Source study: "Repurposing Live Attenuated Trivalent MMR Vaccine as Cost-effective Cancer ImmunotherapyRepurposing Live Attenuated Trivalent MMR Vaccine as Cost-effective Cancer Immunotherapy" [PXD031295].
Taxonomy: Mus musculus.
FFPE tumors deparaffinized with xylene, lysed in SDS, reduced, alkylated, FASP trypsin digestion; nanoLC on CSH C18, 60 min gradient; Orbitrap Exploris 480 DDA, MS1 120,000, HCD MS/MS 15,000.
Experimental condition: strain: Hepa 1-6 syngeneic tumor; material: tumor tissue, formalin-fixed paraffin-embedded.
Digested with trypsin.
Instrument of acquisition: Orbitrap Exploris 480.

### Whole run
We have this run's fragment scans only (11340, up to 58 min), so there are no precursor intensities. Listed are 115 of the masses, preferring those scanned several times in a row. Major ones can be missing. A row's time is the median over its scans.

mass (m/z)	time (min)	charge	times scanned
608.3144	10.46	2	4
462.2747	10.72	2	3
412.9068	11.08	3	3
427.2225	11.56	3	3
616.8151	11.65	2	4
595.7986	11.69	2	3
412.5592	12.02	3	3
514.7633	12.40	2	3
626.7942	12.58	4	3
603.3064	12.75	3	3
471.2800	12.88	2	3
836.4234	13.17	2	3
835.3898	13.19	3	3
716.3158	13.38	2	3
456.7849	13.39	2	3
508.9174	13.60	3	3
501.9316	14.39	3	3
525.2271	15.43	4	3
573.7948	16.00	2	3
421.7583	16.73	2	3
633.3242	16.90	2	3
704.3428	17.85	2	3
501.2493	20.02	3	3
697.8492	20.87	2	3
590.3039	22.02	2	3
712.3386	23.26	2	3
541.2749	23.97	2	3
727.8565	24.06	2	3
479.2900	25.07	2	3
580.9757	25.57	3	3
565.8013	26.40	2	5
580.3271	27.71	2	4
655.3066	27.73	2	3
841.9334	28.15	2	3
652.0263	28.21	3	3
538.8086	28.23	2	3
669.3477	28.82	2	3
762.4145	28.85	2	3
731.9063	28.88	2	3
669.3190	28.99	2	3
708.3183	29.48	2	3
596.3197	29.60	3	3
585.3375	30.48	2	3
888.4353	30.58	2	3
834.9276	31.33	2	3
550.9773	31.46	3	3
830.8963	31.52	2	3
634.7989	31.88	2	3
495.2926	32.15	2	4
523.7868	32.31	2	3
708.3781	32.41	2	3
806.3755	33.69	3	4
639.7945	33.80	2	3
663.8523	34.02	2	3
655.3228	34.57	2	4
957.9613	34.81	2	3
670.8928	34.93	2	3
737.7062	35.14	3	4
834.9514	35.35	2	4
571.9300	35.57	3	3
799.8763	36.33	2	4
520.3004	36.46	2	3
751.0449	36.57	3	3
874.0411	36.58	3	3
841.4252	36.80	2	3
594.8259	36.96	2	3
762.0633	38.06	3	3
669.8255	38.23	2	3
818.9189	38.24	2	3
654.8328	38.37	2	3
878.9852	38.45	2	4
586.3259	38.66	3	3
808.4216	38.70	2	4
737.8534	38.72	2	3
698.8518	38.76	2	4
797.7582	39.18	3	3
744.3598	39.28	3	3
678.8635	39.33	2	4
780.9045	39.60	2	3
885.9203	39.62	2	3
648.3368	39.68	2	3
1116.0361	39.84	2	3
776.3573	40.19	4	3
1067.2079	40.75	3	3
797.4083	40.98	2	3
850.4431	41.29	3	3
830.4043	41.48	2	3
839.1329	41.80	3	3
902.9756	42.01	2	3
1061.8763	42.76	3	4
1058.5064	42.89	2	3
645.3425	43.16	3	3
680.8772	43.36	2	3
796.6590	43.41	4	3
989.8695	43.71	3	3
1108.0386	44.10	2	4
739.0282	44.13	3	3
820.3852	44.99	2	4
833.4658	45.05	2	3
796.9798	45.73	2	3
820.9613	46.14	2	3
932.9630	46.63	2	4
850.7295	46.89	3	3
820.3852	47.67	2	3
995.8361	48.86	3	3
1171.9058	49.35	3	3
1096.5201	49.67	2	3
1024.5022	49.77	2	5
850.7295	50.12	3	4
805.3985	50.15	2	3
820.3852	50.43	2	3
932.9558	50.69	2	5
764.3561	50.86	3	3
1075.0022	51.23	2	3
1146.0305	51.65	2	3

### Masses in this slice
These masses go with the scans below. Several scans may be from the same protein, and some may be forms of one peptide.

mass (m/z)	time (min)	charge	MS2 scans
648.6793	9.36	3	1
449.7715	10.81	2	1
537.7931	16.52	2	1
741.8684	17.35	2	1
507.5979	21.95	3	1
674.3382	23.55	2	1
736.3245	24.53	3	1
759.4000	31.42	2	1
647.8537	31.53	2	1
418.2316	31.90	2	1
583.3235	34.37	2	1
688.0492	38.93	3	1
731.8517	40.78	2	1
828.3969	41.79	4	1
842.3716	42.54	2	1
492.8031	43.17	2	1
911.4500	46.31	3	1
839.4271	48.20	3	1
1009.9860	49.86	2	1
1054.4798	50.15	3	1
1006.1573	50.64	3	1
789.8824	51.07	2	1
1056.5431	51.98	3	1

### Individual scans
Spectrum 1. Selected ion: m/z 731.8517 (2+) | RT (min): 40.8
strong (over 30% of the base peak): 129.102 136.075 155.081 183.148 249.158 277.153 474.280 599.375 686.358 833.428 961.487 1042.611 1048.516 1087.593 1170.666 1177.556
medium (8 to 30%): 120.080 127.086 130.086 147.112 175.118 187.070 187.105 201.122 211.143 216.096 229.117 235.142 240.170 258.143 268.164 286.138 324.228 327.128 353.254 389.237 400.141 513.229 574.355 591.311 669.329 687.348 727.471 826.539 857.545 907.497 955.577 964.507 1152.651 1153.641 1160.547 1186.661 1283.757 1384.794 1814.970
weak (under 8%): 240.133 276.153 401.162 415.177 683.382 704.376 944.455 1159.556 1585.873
Identified fragments: y8 = 1048.516, y6 = 833.428, y5 = 686.358, y9 = 1177.556, y3 = 474.280, y7 = 961.487, y1 = 175.118, b3 = 286.138, Imm-F = 120.080, b2 = 187.070, a3 = 258.143, y5-NH3 = 669.329, y7-NH3 = 944.455, b4 = 415.177, y9-H2O = 1159.556
Top hit: ADVESQFPDWIR
How sure: confident
Source protein: SUN domain-containing protein 2 (Sun2, Q8BJS4)
Likely interfering peptide: IGPILDNSTLQSEVKPILEK [z=3] - y1 = 147.112, b3 = 268.164, y2 = 276.153, y3 = 389.237, y5 = 599.375, y6 = 727.471, y7 = 826.539, y8 = 955.577, y9 = 1042.611, y10 = 1170.666, y11 = 1283.757, y12 = 1384.794, y14 = 1585.873

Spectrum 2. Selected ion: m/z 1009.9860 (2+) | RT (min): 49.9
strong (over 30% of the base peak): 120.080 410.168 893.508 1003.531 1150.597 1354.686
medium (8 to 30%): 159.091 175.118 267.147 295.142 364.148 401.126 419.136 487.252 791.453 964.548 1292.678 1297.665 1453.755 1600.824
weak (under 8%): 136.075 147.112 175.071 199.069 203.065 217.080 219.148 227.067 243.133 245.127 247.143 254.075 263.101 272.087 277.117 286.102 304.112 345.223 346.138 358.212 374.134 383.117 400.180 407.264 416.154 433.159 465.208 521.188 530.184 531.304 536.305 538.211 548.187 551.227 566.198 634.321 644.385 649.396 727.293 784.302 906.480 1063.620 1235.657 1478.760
Identified fragments: y11 = 1354.686, y8 = 1003.531, y9 = 1150.597, Imm-F = 120.080, y12 = 1453.755, y6 = 791.453, y10 = 1297.665, internal FF-CO = 267.147, b4-H2O = 401.126, Imm-W = 159.091, internal FF = 295.142, internal SEF = 364.148, y1 = 175.118, y13 = 1600.824, b4 = 419.136, b3-H2O = 272.087, y4 = 531.304, internal SE = 217.080, internal FP = 245.127, internal EF = 277.117, internal SE-H2O = 199.069, b2 = 203.065, internal DF = 263.101, y3 = 345.223, internal SSE = 304.112, internal SSE-H2O = 286.102, internal FV-CO = 219.148, internal FV = 247.143, internal SEF-H2O = 346.138, y7 = 906.480, a2 = 175.071, y5 = 644.385
Top hit: DSSEFVGFFPDFIWAVR
How sure: confident
Source protein: Guanylate-binding protein 3 (Gbp3, Q61107)

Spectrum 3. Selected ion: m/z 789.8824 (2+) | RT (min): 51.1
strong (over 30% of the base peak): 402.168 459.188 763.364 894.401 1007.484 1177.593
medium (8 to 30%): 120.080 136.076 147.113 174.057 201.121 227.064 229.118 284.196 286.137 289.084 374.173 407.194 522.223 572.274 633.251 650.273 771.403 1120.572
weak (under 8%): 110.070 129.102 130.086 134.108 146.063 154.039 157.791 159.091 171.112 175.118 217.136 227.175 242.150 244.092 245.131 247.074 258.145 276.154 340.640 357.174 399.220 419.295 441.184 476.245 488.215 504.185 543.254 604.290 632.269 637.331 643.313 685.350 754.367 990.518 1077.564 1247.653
Identified fragments: b4 = 459.188, y8 = 1007.484, y7 = 894.401, y10 = 1177.593, b3 = 402.168, y6 = 763.364, b5 = 572.274, b2 = 289.084, y4 = 522.223, y5 = 650.273, b1 = 174.057, a3 = 374.173, internal DLG = 286.137, internal DL-CO = 201.121, y9 = 1120.572, y1 = 147.113, y3 = 407.194, y5-NH3 = 633.251, internal LGL = 284.196, internal DL = 229.118, a1 = 146.063, y2-H2O = 258.145, y1-H2O = 129.102, y2 = 276.154, internal LQ = 242.150, internal LQD = 357.174, y1-NH3 = 130.086, y5-H2O = 632.269, internal MLQD = 488.215, internal QD = 244.092, internal LM = 245.131, internal LG = 171.112, b6 = 685.350, internal LM-CO = 217.136, b4-H2O = 441.184, internal DLGL = 399.220, internal LL = 227.175, internal DM = 247.074, y11-NH3++ = 637.331
Top hit: [+42.0106]-MDLGLLMLQDMEK
How sure: confident
Source protein: N-acylglucosamine 2-epimerase (Renbp, A0A8Z1SL50)

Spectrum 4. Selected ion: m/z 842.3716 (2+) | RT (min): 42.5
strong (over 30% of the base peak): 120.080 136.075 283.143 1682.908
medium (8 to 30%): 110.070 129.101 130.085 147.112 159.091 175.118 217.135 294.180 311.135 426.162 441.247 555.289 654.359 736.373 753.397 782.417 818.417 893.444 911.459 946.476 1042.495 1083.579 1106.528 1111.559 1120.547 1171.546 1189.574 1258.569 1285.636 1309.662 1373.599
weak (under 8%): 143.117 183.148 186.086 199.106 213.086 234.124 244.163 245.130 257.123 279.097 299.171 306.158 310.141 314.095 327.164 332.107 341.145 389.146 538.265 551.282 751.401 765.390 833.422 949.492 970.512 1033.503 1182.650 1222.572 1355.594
Identified fragments: Imm-F = 120.080, Imm-Y = 136.075, a2 = 283.143, y4 = 555.289, y8 = 1042.495, y1-H2O = 129.101, y1 = 147.112, y11 = 1373.599, y7 = 911.459, y10 = 1258.569, b2 = 311.135, y9 = 1171.546, y6 = 782.417, y2 = 294.180, y5 = 654.359, y3 = 441.247, b3 = 426.162, y1-NH3 = 130.085, y7-H2O = 893.444, y11-H2O = 1355.594, internal DSE = 332.107, y6-NH3 = 765.390, internal DSE-H2O = 314.095, y4-NH3 = 538.265, internal YD = 279.097, internal MEQ = 389.146
Top hit: FYDSEMEQVNFFK
How sure: confident
Source protein: R86 (Serpinb9b, Q9DAV6)

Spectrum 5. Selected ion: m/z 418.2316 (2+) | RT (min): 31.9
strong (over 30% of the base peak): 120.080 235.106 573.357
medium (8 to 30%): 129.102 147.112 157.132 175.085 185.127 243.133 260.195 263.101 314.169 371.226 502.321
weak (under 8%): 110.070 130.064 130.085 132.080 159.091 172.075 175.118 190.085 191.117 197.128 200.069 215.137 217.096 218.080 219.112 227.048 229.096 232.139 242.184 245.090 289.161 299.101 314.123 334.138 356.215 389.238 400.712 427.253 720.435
Identified fragments: a2 = 235.106, y5 = 573.357, Imm-F = 120.080, y2 = 260.195, internal ALE = 314.169, internal AL = 185.127, y1 = 147.112, y4 = 502.321, y1-H2O = 129.102, b2 = 263.101, y3-H2O = 371.226, internal AL-CO = 157.132, internal LE = 243.133, y3 = 389.238, y1-NH3 = 130.085, internal LE-CO = 215.137, internal FA-CO = 191.117, b2-H2O = 245.090, y2-H2O = 242.184, b3 = 334.138, internal FA = 219.112, internal ALEL = 427.253, internal LEL = 356.215
Top hit: DFALELK
How sure: confident
Source protein: Guanylate-binding protein 3 (Gbp3, Q61107)

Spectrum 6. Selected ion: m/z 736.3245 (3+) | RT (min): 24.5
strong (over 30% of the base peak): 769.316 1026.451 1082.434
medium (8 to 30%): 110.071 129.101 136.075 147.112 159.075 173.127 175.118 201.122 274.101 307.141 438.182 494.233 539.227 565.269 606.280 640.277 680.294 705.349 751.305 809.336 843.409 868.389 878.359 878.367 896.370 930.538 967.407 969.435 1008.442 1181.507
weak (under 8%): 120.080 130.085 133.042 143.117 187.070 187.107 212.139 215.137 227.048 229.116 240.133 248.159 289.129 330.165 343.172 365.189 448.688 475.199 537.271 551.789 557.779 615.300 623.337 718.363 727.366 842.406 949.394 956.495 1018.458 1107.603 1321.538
Identified fragments: b11 = 1082.434, y9 = 1026.451, y6 = 769.316, b8 = 809.336, y2 = 307.141, y5 = 640.277, y9-H2O = 1008.442, y7 = 868.389, y3 = 438.182, b9 = 896.370, y1-H2O = 129.101, b7 = 680.294, b9-H2O = 878.367, y4 = 539.227, y8 = 969.435, Imm-H = 110.071, b5 = 494.233, internal SA = 159.075, y1 = 147.112, b12 = 1181.507, y6-H2O = 751.305, internal SAD = 274.101, b10 = 967.407, internal TV-CO = 173.127, internal TV = 201.122, b6 = 565.269, internal AD = 187.070, b10-H2O = 949.394, a2 = 143.117, b4 = 365.189, Imm-C(cam) = 133.042, b9++ = 448.688, a6 = 537.271, internal TVE = 330.165, y2-H2O = 289.129, y1-NH3 = 130.085, b10-H2O++ = 475.199, internal VE = 229.116
Top hit: GLGHEADESADVGTVETTMC[+57.0215]K
How sure: confident
Source protein: Interferon gamma inducible protein 47 (Ifi47, Q99M59)

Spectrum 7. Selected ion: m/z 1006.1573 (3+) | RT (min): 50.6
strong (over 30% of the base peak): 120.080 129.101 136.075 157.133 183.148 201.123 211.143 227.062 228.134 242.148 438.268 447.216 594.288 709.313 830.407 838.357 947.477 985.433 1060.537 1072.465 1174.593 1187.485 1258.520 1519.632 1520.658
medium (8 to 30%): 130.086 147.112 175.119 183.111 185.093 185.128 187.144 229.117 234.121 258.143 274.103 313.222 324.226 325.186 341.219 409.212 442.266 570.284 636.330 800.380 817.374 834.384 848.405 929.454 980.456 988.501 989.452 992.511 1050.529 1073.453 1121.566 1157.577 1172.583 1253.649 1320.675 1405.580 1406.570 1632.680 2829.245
Identified fragments: b12 = 1174.593, y11 = 1258.520, y10 = 1187.485, Imm-F = 120.080, y5 = 594.288, b3 = 242.148, y1-H2O = 129.101, internal PL-CO = 183.148, y7 = 838.357, y4 = 447.216, b10 = 947.477, internal LNPL = 438.268, internal LN = 228.134, a2 = 157.133, y6 = 709.313, b9-H2O = 830.407, y9 = 1072.465, internal PL = 211.143, y8 = 985.433, internal VT = 201.123, y13 = 1519.632, y1 = 147.112, a4 = 313.222, y2-H2O = 258.143, internal LNP = 325.186, b2 = 185.128, b5 = 442.266, y12 = 1405.580, b4 = 341.219, y1-NH3 = 130.086, b9 = 848.405, b12-NH3 = 1157.577, internal TGD = 274.103, internal PLL = 324.226, b13-H2O = 1253.649, internal VT-H2O = 183.111
Top hit: ALGVTGDFSVLNPLLNFADSFEDFGNEK
How sure: confident
Source protein: E3 ubiquitin-protein ligase RNF213 (Rnf213, E9Q555)

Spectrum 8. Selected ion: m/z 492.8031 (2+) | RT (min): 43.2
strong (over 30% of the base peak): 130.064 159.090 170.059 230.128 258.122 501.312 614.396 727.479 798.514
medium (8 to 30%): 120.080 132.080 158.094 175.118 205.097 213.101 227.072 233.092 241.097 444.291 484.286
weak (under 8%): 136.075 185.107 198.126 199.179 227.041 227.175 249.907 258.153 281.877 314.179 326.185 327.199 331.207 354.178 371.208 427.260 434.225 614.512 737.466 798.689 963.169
Identified fragments: y7 = 727.479, y6 = 614.396, y8 = 798.514, b2 = 258.122, y5 = 501.312, Imm-W = 159.090, a2 = 230.128, y1-NH3 = 158.094, y1 = 175.118, b4 = 484.286, y4 = 444.291, y3 = 331.207, internal IL-CO = 199.179, y3-NH3 = 314.179, y4-NH3 = 427.260, b3 = 371.208, internal GLGV = 327.199, internal IL = 227.175
Top hit: WAILGLGVR
How sure: confident
Source protein: Antigen peptide transporter 1 (Tap1, P21958)

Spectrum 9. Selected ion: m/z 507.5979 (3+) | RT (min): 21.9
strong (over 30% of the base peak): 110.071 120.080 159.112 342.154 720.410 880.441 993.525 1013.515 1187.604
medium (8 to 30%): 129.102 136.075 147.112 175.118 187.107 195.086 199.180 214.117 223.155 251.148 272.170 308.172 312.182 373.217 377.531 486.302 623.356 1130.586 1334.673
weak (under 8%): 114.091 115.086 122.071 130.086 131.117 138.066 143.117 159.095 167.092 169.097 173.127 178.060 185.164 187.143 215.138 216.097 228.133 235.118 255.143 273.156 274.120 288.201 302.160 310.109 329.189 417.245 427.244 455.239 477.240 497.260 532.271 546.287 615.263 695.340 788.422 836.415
Identified fragments: a2 = 159.112, y7 = 880.441, y6 = 720.410, Imm-F = 120.080, Imm-H = 110.071, y10 = 1187.604, y8 = 993.525, internal FGH = 342.154, y11 = 1334.673, internal GH = 195.086, y1 = 175.118, y4 = 486.302, b2 = 187.107, y9 = 1130.586, y3 = 373.217, internal HI-CO = 223.155, internal HI = 251.148, y2 = 272.170, y5++ = 312.182, internal GHI = 308.172, y5 = 623.356, internal LT-CO = 187.143, internal IC[+57.0215] = 274.120, y8++ = 497.260, internal GH-CO = 167.092, internal LT = 215.138, y2-NH3 = 255.143, b2-H2O = 169.097, internal FGHI = 455.239, internal PH = 235.118
Top hit: SVFGHIC[+57.0215]PHLTPR
How sure: confident
Source protein: Myb-binding protein 1A (Mybbp1a, Q7TPV4)

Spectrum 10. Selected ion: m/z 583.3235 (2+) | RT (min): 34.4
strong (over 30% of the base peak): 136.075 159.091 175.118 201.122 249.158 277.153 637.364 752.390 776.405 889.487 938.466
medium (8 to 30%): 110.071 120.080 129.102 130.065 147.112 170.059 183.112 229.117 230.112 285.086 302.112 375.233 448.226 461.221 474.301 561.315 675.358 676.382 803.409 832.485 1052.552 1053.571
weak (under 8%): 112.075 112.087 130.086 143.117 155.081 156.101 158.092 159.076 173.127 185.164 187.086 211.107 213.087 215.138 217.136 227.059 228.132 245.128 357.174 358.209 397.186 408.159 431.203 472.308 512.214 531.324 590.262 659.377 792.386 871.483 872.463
Identified fragments: y7 = 889.487, y6 = 776.405, Imm-Y = 136.075, a2 = 249.158, y1 = 175.118, b2 = 277.153, y8 = 1052.552, y5 = 675.358, y4 = 561.315, y7-NH3 = 872.463, y1-NH3 = 158.092, y3-NH3 = 431.203, y7-H2O = 871.483, Imm-R-NH3 = 112.087
Top hit: IYLTNLC[+57.0215]LR
How sure: confident
Source protein: E3 ubiquitin-protein ligase RNF213 (Rnf213, E9Q555)
Likely interfering peptide: EVWDYVTVR [z=2] - b2 = 229.117, y3 = 375.233, y4 = 474.301, y5 = 637.364, y6 = 752.390, y7 = 938.466

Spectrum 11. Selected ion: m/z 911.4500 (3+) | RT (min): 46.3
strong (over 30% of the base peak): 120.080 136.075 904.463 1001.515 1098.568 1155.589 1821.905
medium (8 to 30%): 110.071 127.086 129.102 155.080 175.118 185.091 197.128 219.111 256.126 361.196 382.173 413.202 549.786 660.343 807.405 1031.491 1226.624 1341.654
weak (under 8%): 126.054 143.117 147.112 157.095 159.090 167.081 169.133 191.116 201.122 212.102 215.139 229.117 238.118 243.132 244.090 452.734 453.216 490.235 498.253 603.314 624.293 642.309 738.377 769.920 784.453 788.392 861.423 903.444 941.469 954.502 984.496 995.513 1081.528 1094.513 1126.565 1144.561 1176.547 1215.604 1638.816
Identified fragments: y8 = 1001.515, y9 = 1098.568, y7 = 904.463, y10 = 1155.589, Imm-Y = 136.075, Imm-F = 120.080, y11 = 1226.624, y1 = 175.118, b3 = 382.173, y2 = 361.196, y12 = 1341.654, y6 = 807.405, internal PSLD = 413.202, b2 = 219.111, y5 = 660.343, internal APS = 256.126, y9++ = 549.786, internal PS = 185.091, internal GP = 155.080, internal GP-CO = 127.086, Imm-W = 159.090, y8-NH3 = 984.496, internal LD = 229.117, internal PSALE = 498.253, y3 = 490.235, a2 = 191.116, internal PS-H2O = 167.081, y7++ = 452.734, internal SL = 201.122, internal PS-CO = 157.095, internal LE = 243.132, internal LE-CO = 215.139, internal APS-H2O = 238.118, internal DAG = 244.090, b11 = 1094.513, y15 = 1638.816
Top hit: FAYAPSALEGSPSLDAGPPPFGLEWR
How sure: confident
Source protein: Tapasin (Tapbp, Q9R233)

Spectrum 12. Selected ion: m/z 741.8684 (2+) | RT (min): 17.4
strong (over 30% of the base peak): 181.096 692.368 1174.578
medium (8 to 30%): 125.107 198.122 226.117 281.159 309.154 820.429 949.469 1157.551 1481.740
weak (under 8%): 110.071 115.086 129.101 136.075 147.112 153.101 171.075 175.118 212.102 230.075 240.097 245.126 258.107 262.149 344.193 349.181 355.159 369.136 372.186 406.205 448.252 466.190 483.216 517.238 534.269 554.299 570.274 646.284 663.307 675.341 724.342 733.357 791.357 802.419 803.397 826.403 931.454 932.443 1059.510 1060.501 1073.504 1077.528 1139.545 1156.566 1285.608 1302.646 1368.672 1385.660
Identified fragments: b8 = 949.469, b9 = 1077.528, b9-NH3 = 1060.501, y1 = 175.118, y4 = 406.205, b5-H2O = 570.274, b8-H2O = 931.454, b7 = 802.419, y5-NH3 = 517.238, b9-H2O = 1059.510, y2 = 262.149, b8-NH3 = 932.443, precursor-NH3++ = 733.357, y5 = 534.269, y2-NH3 = 245.126
Top hit: [+42.0106]-SRQSSITFQSGSR
How sure: fairly confident

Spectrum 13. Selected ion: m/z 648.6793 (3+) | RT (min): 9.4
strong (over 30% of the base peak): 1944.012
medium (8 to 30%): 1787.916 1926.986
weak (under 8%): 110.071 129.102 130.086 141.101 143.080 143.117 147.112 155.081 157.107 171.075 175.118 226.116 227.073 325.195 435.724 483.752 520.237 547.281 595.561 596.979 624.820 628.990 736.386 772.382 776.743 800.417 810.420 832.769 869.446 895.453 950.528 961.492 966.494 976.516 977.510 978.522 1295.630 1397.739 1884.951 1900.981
Identified fragments: precursor = 1944.012, y17 = 1787.916, y9 = 966.494, b13 = 1397.739, b9 = 978.522, y1 = 175.118, a9 = 950.528, b3 = 325.195, y12 = 1295.630, y9++ = 483.752, y7 = 772.382, b9-NH3 = 961.492, y15++ = 810.420, y1-H2O = 157.107, y5 = 547.281, y8 = 869.446
Top hit: RPAPARPTMPPPQPSSTR
How sure: fairly confident
Source protein: SH3 domain-binding protein 1 (Sh3bp1, P55194)

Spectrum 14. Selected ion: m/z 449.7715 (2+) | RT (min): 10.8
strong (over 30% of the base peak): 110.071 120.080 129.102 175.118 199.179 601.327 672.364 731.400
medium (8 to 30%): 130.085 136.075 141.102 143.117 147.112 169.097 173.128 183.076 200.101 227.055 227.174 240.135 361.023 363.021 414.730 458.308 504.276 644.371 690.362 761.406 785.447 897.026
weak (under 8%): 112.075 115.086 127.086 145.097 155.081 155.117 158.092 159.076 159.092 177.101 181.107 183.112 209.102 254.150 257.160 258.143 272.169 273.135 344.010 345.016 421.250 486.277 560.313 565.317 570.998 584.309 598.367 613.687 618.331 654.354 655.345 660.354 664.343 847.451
Identified fragments: y6 = 672.364, y5 = 601.327, a2 = 199.179, y1 = 175.118, b2 = 227.174, y7 = 785.447, y2 = 272.169, y1-NH3 = 158.092, y6-H2O = 654.354
Top hit: LLAESLPR
How sure: confident
Source protein: Vacuolar protein sorting 13D (Vps13d, B1ART2)

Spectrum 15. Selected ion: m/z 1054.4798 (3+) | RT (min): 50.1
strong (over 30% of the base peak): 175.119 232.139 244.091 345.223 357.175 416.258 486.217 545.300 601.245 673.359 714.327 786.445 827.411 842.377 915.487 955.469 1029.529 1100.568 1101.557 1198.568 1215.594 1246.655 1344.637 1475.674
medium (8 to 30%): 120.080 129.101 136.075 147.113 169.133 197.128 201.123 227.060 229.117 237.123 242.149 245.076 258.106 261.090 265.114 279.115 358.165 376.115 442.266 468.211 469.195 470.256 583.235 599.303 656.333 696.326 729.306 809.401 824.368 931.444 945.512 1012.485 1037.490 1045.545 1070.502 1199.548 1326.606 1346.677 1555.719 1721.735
Identified fragments: y6 = 673.359, y11 = 1215.594, y9 = 1029.529, y12 = 1344.637, y7 = 786.445, b3 = 357.175, y2 = 232.139, b6 = 714.327, y10 = 1100.568, y4 = 416.258, y5 = 545.300, y8 = 915.487, internal DQ = 244.091, internal DQIE = 486.217, b8 = 955.469, y3 = 345.223, y13 = 1475.674, b7 = 827.411, y1 = 175.119, b10 = 1198.568, b5 = 599.303, b4 = 470.256, y12-H2O = 1326.606, b7-H2O = 809.401, internal QI = 242.149, y15 = 1721.735, b13 = 1555.719, b6-H2O = 696.326, y6-NH3 = 656.333, internal ED = 245.076, b2 = 229.117, b9 = 1070.502, internal QE = 258.106, internal ME = 261.090, internal EDM = 376.115, a4 = 442.266, a2 = 201.123
Top hit: IDQIEDLQDQLEDMMEDANEIQEALGR
How sure: confident
Source protein: Charged multivesicular body protein 5 (Chmp5, Q9D7S9)

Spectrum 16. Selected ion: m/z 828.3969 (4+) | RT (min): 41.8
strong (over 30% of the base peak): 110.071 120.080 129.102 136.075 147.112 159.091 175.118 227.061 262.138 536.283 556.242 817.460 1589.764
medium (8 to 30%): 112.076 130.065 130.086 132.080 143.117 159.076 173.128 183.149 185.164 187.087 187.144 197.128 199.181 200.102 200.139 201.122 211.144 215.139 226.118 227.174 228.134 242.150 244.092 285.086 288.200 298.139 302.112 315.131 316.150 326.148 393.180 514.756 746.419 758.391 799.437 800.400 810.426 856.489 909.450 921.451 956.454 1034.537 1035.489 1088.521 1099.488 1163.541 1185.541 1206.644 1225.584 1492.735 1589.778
Identified fragments: Imm-W = 159.091, Imm-Y = 136.075, b8 = 817.460, Imm-H = 110.071, y1-H2O = 129.102, y1 = 147.112, b5 = 536.283, y2 = 262.138, y4 = 556.242, y9 = 1088.521, y1-NH3 = 130.086, y14 = 1589.778, b3 = 326.148, b7 = 746.419, internal AQD = 315.131, y10 = 1225.584, y13 = 1492.735, y3 = 393.180, b8-H2O = 799.437
Top hit: TSHPLPLAWDASAQDMPPVAHGAQYIYMDK
How sure: fairly confident
Source protein: Z-DNA-binding protein 1 (Zbp1, Q9QY24)

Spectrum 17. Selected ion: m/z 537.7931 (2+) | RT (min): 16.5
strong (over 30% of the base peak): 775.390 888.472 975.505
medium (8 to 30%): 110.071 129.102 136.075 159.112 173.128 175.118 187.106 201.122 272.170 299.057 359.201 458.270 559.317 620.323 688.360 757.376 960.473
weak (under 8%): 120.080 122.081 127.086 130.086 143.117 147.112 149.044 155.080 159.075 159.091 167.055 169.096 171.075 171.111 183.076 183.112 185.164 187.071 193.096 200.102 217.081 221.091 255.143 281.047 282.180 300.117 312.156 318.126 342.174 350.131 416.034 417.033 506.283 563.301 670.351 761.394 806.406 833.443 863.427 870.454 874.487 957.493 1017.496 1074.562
Identified fragments: y7 = 775.390, y8 = 888.472, y9 = 975.505, y5 = 559.317, y6 = 688.360, internal SI-CO = 173.128, y2 = 272.170, a2 = 159.112, b2 = 187.106, y1 = 175.118, y7-H2O = 757.376, y4 = 458.270, y3 = 359.201, internal SI = 201.122, y2-NH3 = 255.143, b3-H2O = 282.180, y9-H2O = 957.493, y3-NH3 = 342.174, b2-H2O = 169.096, y6-H2O = 670.351, internal SE = 217.081, internal SET-H2O = 300.117, internal SET = 318.126, internal SI-H2O = 183.112
Top hit: VSISETVSPR
How sure: confident
Source protein: Protein mono-ADP-ribosyltransferase PARP9 (Parp9, Q8CAS9)

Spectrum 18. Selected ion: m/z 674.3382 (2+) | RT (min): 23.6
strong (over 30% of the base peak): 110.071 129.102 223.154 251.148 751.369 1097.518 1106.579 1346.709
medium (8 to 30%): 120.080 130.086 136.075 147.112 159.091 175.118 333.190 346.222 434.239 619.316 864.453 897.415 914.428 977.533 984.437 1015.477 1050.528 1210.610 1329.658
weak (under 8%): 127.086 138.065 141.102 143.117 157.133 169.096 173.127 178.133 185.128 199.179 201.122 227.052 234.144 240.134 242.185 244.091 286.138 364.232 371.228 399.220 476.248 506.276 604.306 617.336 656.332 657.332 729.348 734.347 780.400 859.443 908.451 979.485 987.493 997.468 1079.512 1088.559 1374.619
Identified fragments: Imm-H = 110.071, y1-H2O = 129.102, a2 = 223.154, b2 = 251.148, y9 = 1097.518, y10 = 1210.610, Imm-W = 159.091, y1 = 147.112, b3-H2O = 346.222, y8 = 984.437, y5 = 619.316, b8 = 914.428, Imm-Y = 136.075, y3 = 434.239, y1-NH3 = 130.086, y2 = 333.190, b9 = 1015.477, y9-H2O = 1079.512, b6 = 729.348, y6 = 734.347, b3 = 364.232, b9-H2O = 997.468, internal LS-CO = 173.127, internal LS = 201.122
Top hit: HLLSYDGQTWK
How sure: confident
Source protein: Z-DNA-binding protein 1 (Zbp1, Q9QY24)

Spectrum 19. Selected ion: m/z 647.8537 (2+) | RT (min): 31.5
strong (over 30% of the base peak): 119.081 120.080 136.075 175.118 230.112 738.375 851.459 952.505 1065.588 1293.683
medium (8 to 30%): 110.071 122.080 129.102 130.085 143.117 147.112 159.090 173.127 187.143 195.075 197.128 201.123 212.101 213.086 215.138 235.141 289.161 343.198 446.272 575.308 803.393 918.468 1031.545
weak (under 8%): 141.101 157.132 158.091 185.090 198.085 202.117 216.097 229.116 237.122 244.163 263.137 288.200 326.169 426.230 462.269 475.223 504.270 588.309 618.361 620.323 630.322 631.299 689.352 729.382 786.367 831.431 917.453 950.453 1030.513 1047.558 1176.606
Identified fragments: y9 = 1065.588, y8 = 952.505, b2 = 230.112, y6 = 738.375, y7 = 851.459, y1 = 175.118, Imm-Y = 136.075, y5 = 575.308, y4 = 446.272, internal LT-CO = 187.143, internal LT = 215.138, internal LT-H2O = 197.128, b3 = 343.198, b2-H2O = 212.101, b2-NH3 = 213.086, b3-NH3 = 326.169, y1-NH3 = 158.091, b7-H2O = 831.431, a2 = 202.117, y7++ = 426.230, y10-NH3 = 1176.606, y2 = 288.200
Top hit: TQLTLYESALR
How sure: confident
Source protein: FH1/FH2 domain-containing protein 1 (Fhod1, Q6P9Q4)

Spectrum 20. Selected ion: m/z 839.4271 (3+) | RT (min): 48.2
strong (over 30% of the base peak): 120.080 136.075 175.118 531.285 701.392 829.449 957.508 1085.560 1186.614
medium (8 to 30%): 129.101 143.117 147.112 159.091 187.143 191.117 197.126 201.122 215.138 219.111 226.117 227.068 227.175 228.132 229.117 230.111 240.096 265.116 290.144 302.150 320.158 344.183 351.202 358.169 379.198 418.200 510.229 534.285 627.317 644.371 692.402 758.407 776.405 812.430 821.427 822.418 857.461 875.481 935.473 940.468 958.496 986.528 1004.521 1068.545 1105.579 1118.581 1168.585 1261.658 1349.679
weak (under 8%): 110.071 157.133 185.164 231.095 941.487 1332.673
Identified fragments: y6 = 701.392, Imm-Y = 136.075, y7 = 829.449, y4 = 531.285, Imm-F = 120.080, y8 = 957.508, y10 = 1186.614, y1 = 175.118, y9 = 1085.560, b9-H2O = 986.528, y2 = 290.144, internal TQ = 230.111, y3 = 418.200, b2 = 219.111, b3 = 320.158, y6++ = 351.202, y11 = 1349.679, b3-H2O = 302.150, y7-NH3 = 812.430, y8-NH3 = 940.468, b8-H2O = 857.461, internal YT = 265.116, a2 = 191.117, internal VE-CO = 201.122, y10-H2O = 1168.585, internal VE = 229.117, y9-NH3 = 1068.545, internal TQQ = 358.169, internal TL-CO = 187.143, b7-H2O = 758.407, b9 = 1004.521, b7 = 776.405, y5 = 644.371, internal TL-H2O = 197.126, internal TL = 215.138, b5 = 534.285, internal IL = 227.175, b8 = 875.481, internal TE = 231.095
Top hit: FATLTELVEYYTQQQGILQDR
How sure: confident
Source protein: Tyrosine-protein phosphatase non-receptor type 6 (Ptpn6, P29351)

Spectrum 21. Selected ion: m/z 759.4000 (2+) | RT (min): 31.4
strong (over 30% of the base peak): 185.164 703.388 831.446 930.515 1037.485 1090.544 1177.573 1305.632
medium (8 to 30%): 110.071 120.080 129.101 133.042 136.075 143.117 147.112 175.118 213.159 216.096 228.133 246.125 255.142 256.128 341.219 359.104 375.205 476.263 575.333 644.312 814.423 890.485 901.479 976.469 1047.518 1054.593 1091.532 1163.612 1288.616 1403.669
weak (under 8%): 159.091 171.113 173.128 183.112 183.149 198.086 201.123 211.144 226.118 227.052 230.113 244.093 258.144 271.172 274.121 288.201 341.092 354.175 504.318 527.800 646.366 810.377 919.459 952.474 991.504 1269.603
Identified fragments: y11 = 1177.573, y8 = 831.446, y7 = 703.388, y9 = 930.515, y12 = 1305.632, a2 = 185.164, y10 = 1090.544, y1 = 175.118, y12-NH3 = 1288.616, y12-H2O++ = 644.312, y4 = 476.263, b2 = 213.159, y8-NH3 = 814.423, Imm-C(cam) = 133.042, y5 = 575.333, b3 = 341.219, internal VQ = 228.133, internal AV-CO = 143.117, internal QS = 216.096, y6 = 646.366, y2-NH3 = 271.172, internal AV = 171.113, y2 = 288.201, internal QS-H2O = 198.086
Top hit: LVQSC[+57.0215]VQGAVGMLR
How sure: confident
Source protein: E3 ubiquitin-protein ligase RNF213 (Rnf213, E9Q555)

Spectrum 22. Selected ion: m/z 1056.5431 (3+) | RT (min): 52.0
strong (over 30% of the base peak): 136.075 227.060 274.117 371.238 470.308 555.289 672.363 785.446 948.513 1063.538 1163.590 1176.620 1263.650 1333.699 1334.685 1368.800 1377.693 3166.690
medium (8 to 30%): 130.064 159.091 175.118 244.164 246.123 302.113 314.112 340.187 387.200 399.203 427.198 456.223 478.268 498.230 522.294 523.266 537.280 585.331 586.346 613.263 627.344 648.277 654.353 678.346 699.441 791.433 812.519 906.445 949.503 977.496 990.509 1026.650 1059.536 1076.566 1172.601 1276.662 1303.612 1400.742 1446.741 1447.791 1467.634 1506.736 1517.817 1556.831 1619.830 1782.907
Identified fragments: y3 = 371.238, y9 = 1063.538, b2 = 274.117, b6 = 672.363, y4 = 470.308, b5-H2O = 555.289, y10 = 1176.620, y8 = 948.513, y12 = 1377.693, Imm-Y = 136.075, y11 = 1263.650, y7 = 785.446, b4-H2O = 456.223, y1 = 175.118, Imm-W = 159.091, y14 = 1619.830, a2 = 246.123, y5 = 585.331, internal PLE = 340.187, y13 = 1506.736, b3 = 387.200, y9-H2O++ = 523.266, b6-H2O = 654.353
Top hit: SWLSVVPLESLSSYLENSIDYLSDVPVR
How sure: confident
Source protein: E3 ubiquitin-protein ligase RNF213 (Rnf213, E9Q555)
Likely interfering peptide: GYTSWAIGLSVADLAESIMK [z=2] - y4 = 478.268, y6 = 678.346, y7 = 791.433, y9 = 977.496, y10 = 1076.566, y11 = 1163.590, y13 = 1333.699, y15 = 1517.817

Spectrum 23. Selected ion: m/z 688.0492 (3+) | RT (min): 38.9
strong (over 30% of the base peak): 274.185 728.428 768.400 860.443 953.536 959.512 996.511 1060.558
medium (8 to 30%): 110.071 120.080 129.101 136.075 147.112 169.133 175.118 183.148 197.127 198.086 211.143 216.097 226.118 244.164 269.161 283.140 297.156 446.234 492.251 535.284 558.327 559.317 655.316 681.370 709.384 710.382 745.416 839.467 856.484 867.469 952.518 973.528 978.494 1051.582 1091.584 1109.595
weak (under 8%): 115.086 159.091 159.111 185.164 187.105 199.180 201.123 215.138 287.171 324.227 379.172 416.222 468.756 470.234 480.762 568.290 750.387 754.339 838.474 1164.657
Identified fragments: y9 = 953.536, b9 = 996.511, y7 = 728.428, b7 = 768.400, y2 = 244.164, b8 = 867.469, b6 = 655.316, y1-H2O = 129.101, Imm-Y = 136.075, y8 = 856.484, b10-H2O = 1091.584, Imm-H = 110.071, a8 = 839.467, internal PGHLYL = 681.370, b5 = 492.251, y1 = 147.112, internal PQG = 283.140, b9-H2O = 978.494, b10 = 1109.595, y5 = 558.327, b7-H2O = 750.387, y8-H2O = 838.474, y9-NH3++ = 468.756, b4 = 379.172
Top hit: SPGHLYLVEIPQGLSVQPK
How sure: confident
Source protein: E3 ubiquitin-protein ligase RNF213 (Rnf213, E9Q555)

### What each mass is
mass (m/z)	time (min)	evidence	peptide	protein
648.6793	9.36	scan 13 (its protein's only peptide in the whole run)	RPAPARPTMPPPQPSSTR	Sh3bp1 (rests on one peptide)
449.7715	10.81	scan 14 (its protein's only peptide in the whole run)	LLAESLPR	Vps13d (rests on one peptide)
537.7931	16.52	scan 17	VSISETVSPR	Parp9
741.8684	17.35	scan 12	[+42.0106]-SRQSSITFQSGSR	-
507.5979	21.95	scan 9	SVFGHIC[+57.0215]PHLTPR	Mybbp1a
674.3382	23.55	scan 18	HLLSYDGQTWK	Zbp1
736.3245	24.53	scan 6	GLGHEADESADVGTVETTMC[+57.0215]K	Ifi47
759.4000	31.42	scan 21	LVQSC[+57.0215]VQGAVGMLR	Rnf213
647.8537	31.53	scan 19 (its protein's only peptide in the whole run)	TQLTLYESALR	Fhod1 (rests on one peptide)
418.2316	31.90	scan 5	DFALELK	Gbp3
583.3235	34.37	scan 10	IYLTNLC[+57.0215]LR	Rnf213
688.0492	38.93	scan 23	SPGHLYLVEIPQGLSVQPK	Rnf213
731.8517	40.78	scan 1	ADVESQFPDWIR	Sun2
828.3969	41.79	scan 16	TSHPLPLAWDASAQDMPPVAHGAQYIYMDK	Zbp1
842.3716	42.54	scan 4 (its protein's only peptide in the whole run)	FYDSEMEQVNFFK	Serpinb9b (rests on one peptide)
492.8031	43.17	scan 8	WAILGLGVR	Tap1
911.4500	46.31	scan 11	FAYAPSALEGSPSLDAGPPPFGLEWR	Tapbp
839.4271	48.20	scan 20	FATLTELVEYYTQQQGILQDR	Ptpn6
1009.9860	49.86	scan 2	DSSEFVGFFPDFIWAVR	Gbp3
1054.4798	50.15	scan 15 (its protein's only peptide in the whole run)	IDQIEDLQDQLEDMMEDANEIQEALGR	Chmp5 (rests on one peptide)
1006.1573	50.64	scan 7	ALGVTGDFSVLNPLLNFADSFEDFGNEK	Rnf213
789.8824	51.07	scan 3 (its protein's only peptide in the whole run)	[+42.0106]-MDLGLLMLQDMEK	Renbp (rests on one peptide)
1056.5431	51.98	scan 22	SWLSVVPLESLSSYLENSIDYLSDVPVR	Rnf213

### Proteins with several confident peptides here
- Scans 2 and 5: 2 peptides of Guanylate-binding protein 3 (Gbp3, Q61107). These scans cover residues 159-182 of its 620 residues.
- Scans 7, 10, 21, 22 and 23: 5 peptides of E3 ubiquitin-protein ligase RNF213 (Rnf213, E9Q555). These scans cover residues 647-655, 733-760, 1328-1355, 2052-2070 and 3480-3493 of its 5148 residues.
- Scans 16 and 18: 2 peptides of Z-DNA-binding protein 1 (Zbp1, Q9QY24). These scans cover residues 132-142 and 213-242 of its 411 residues.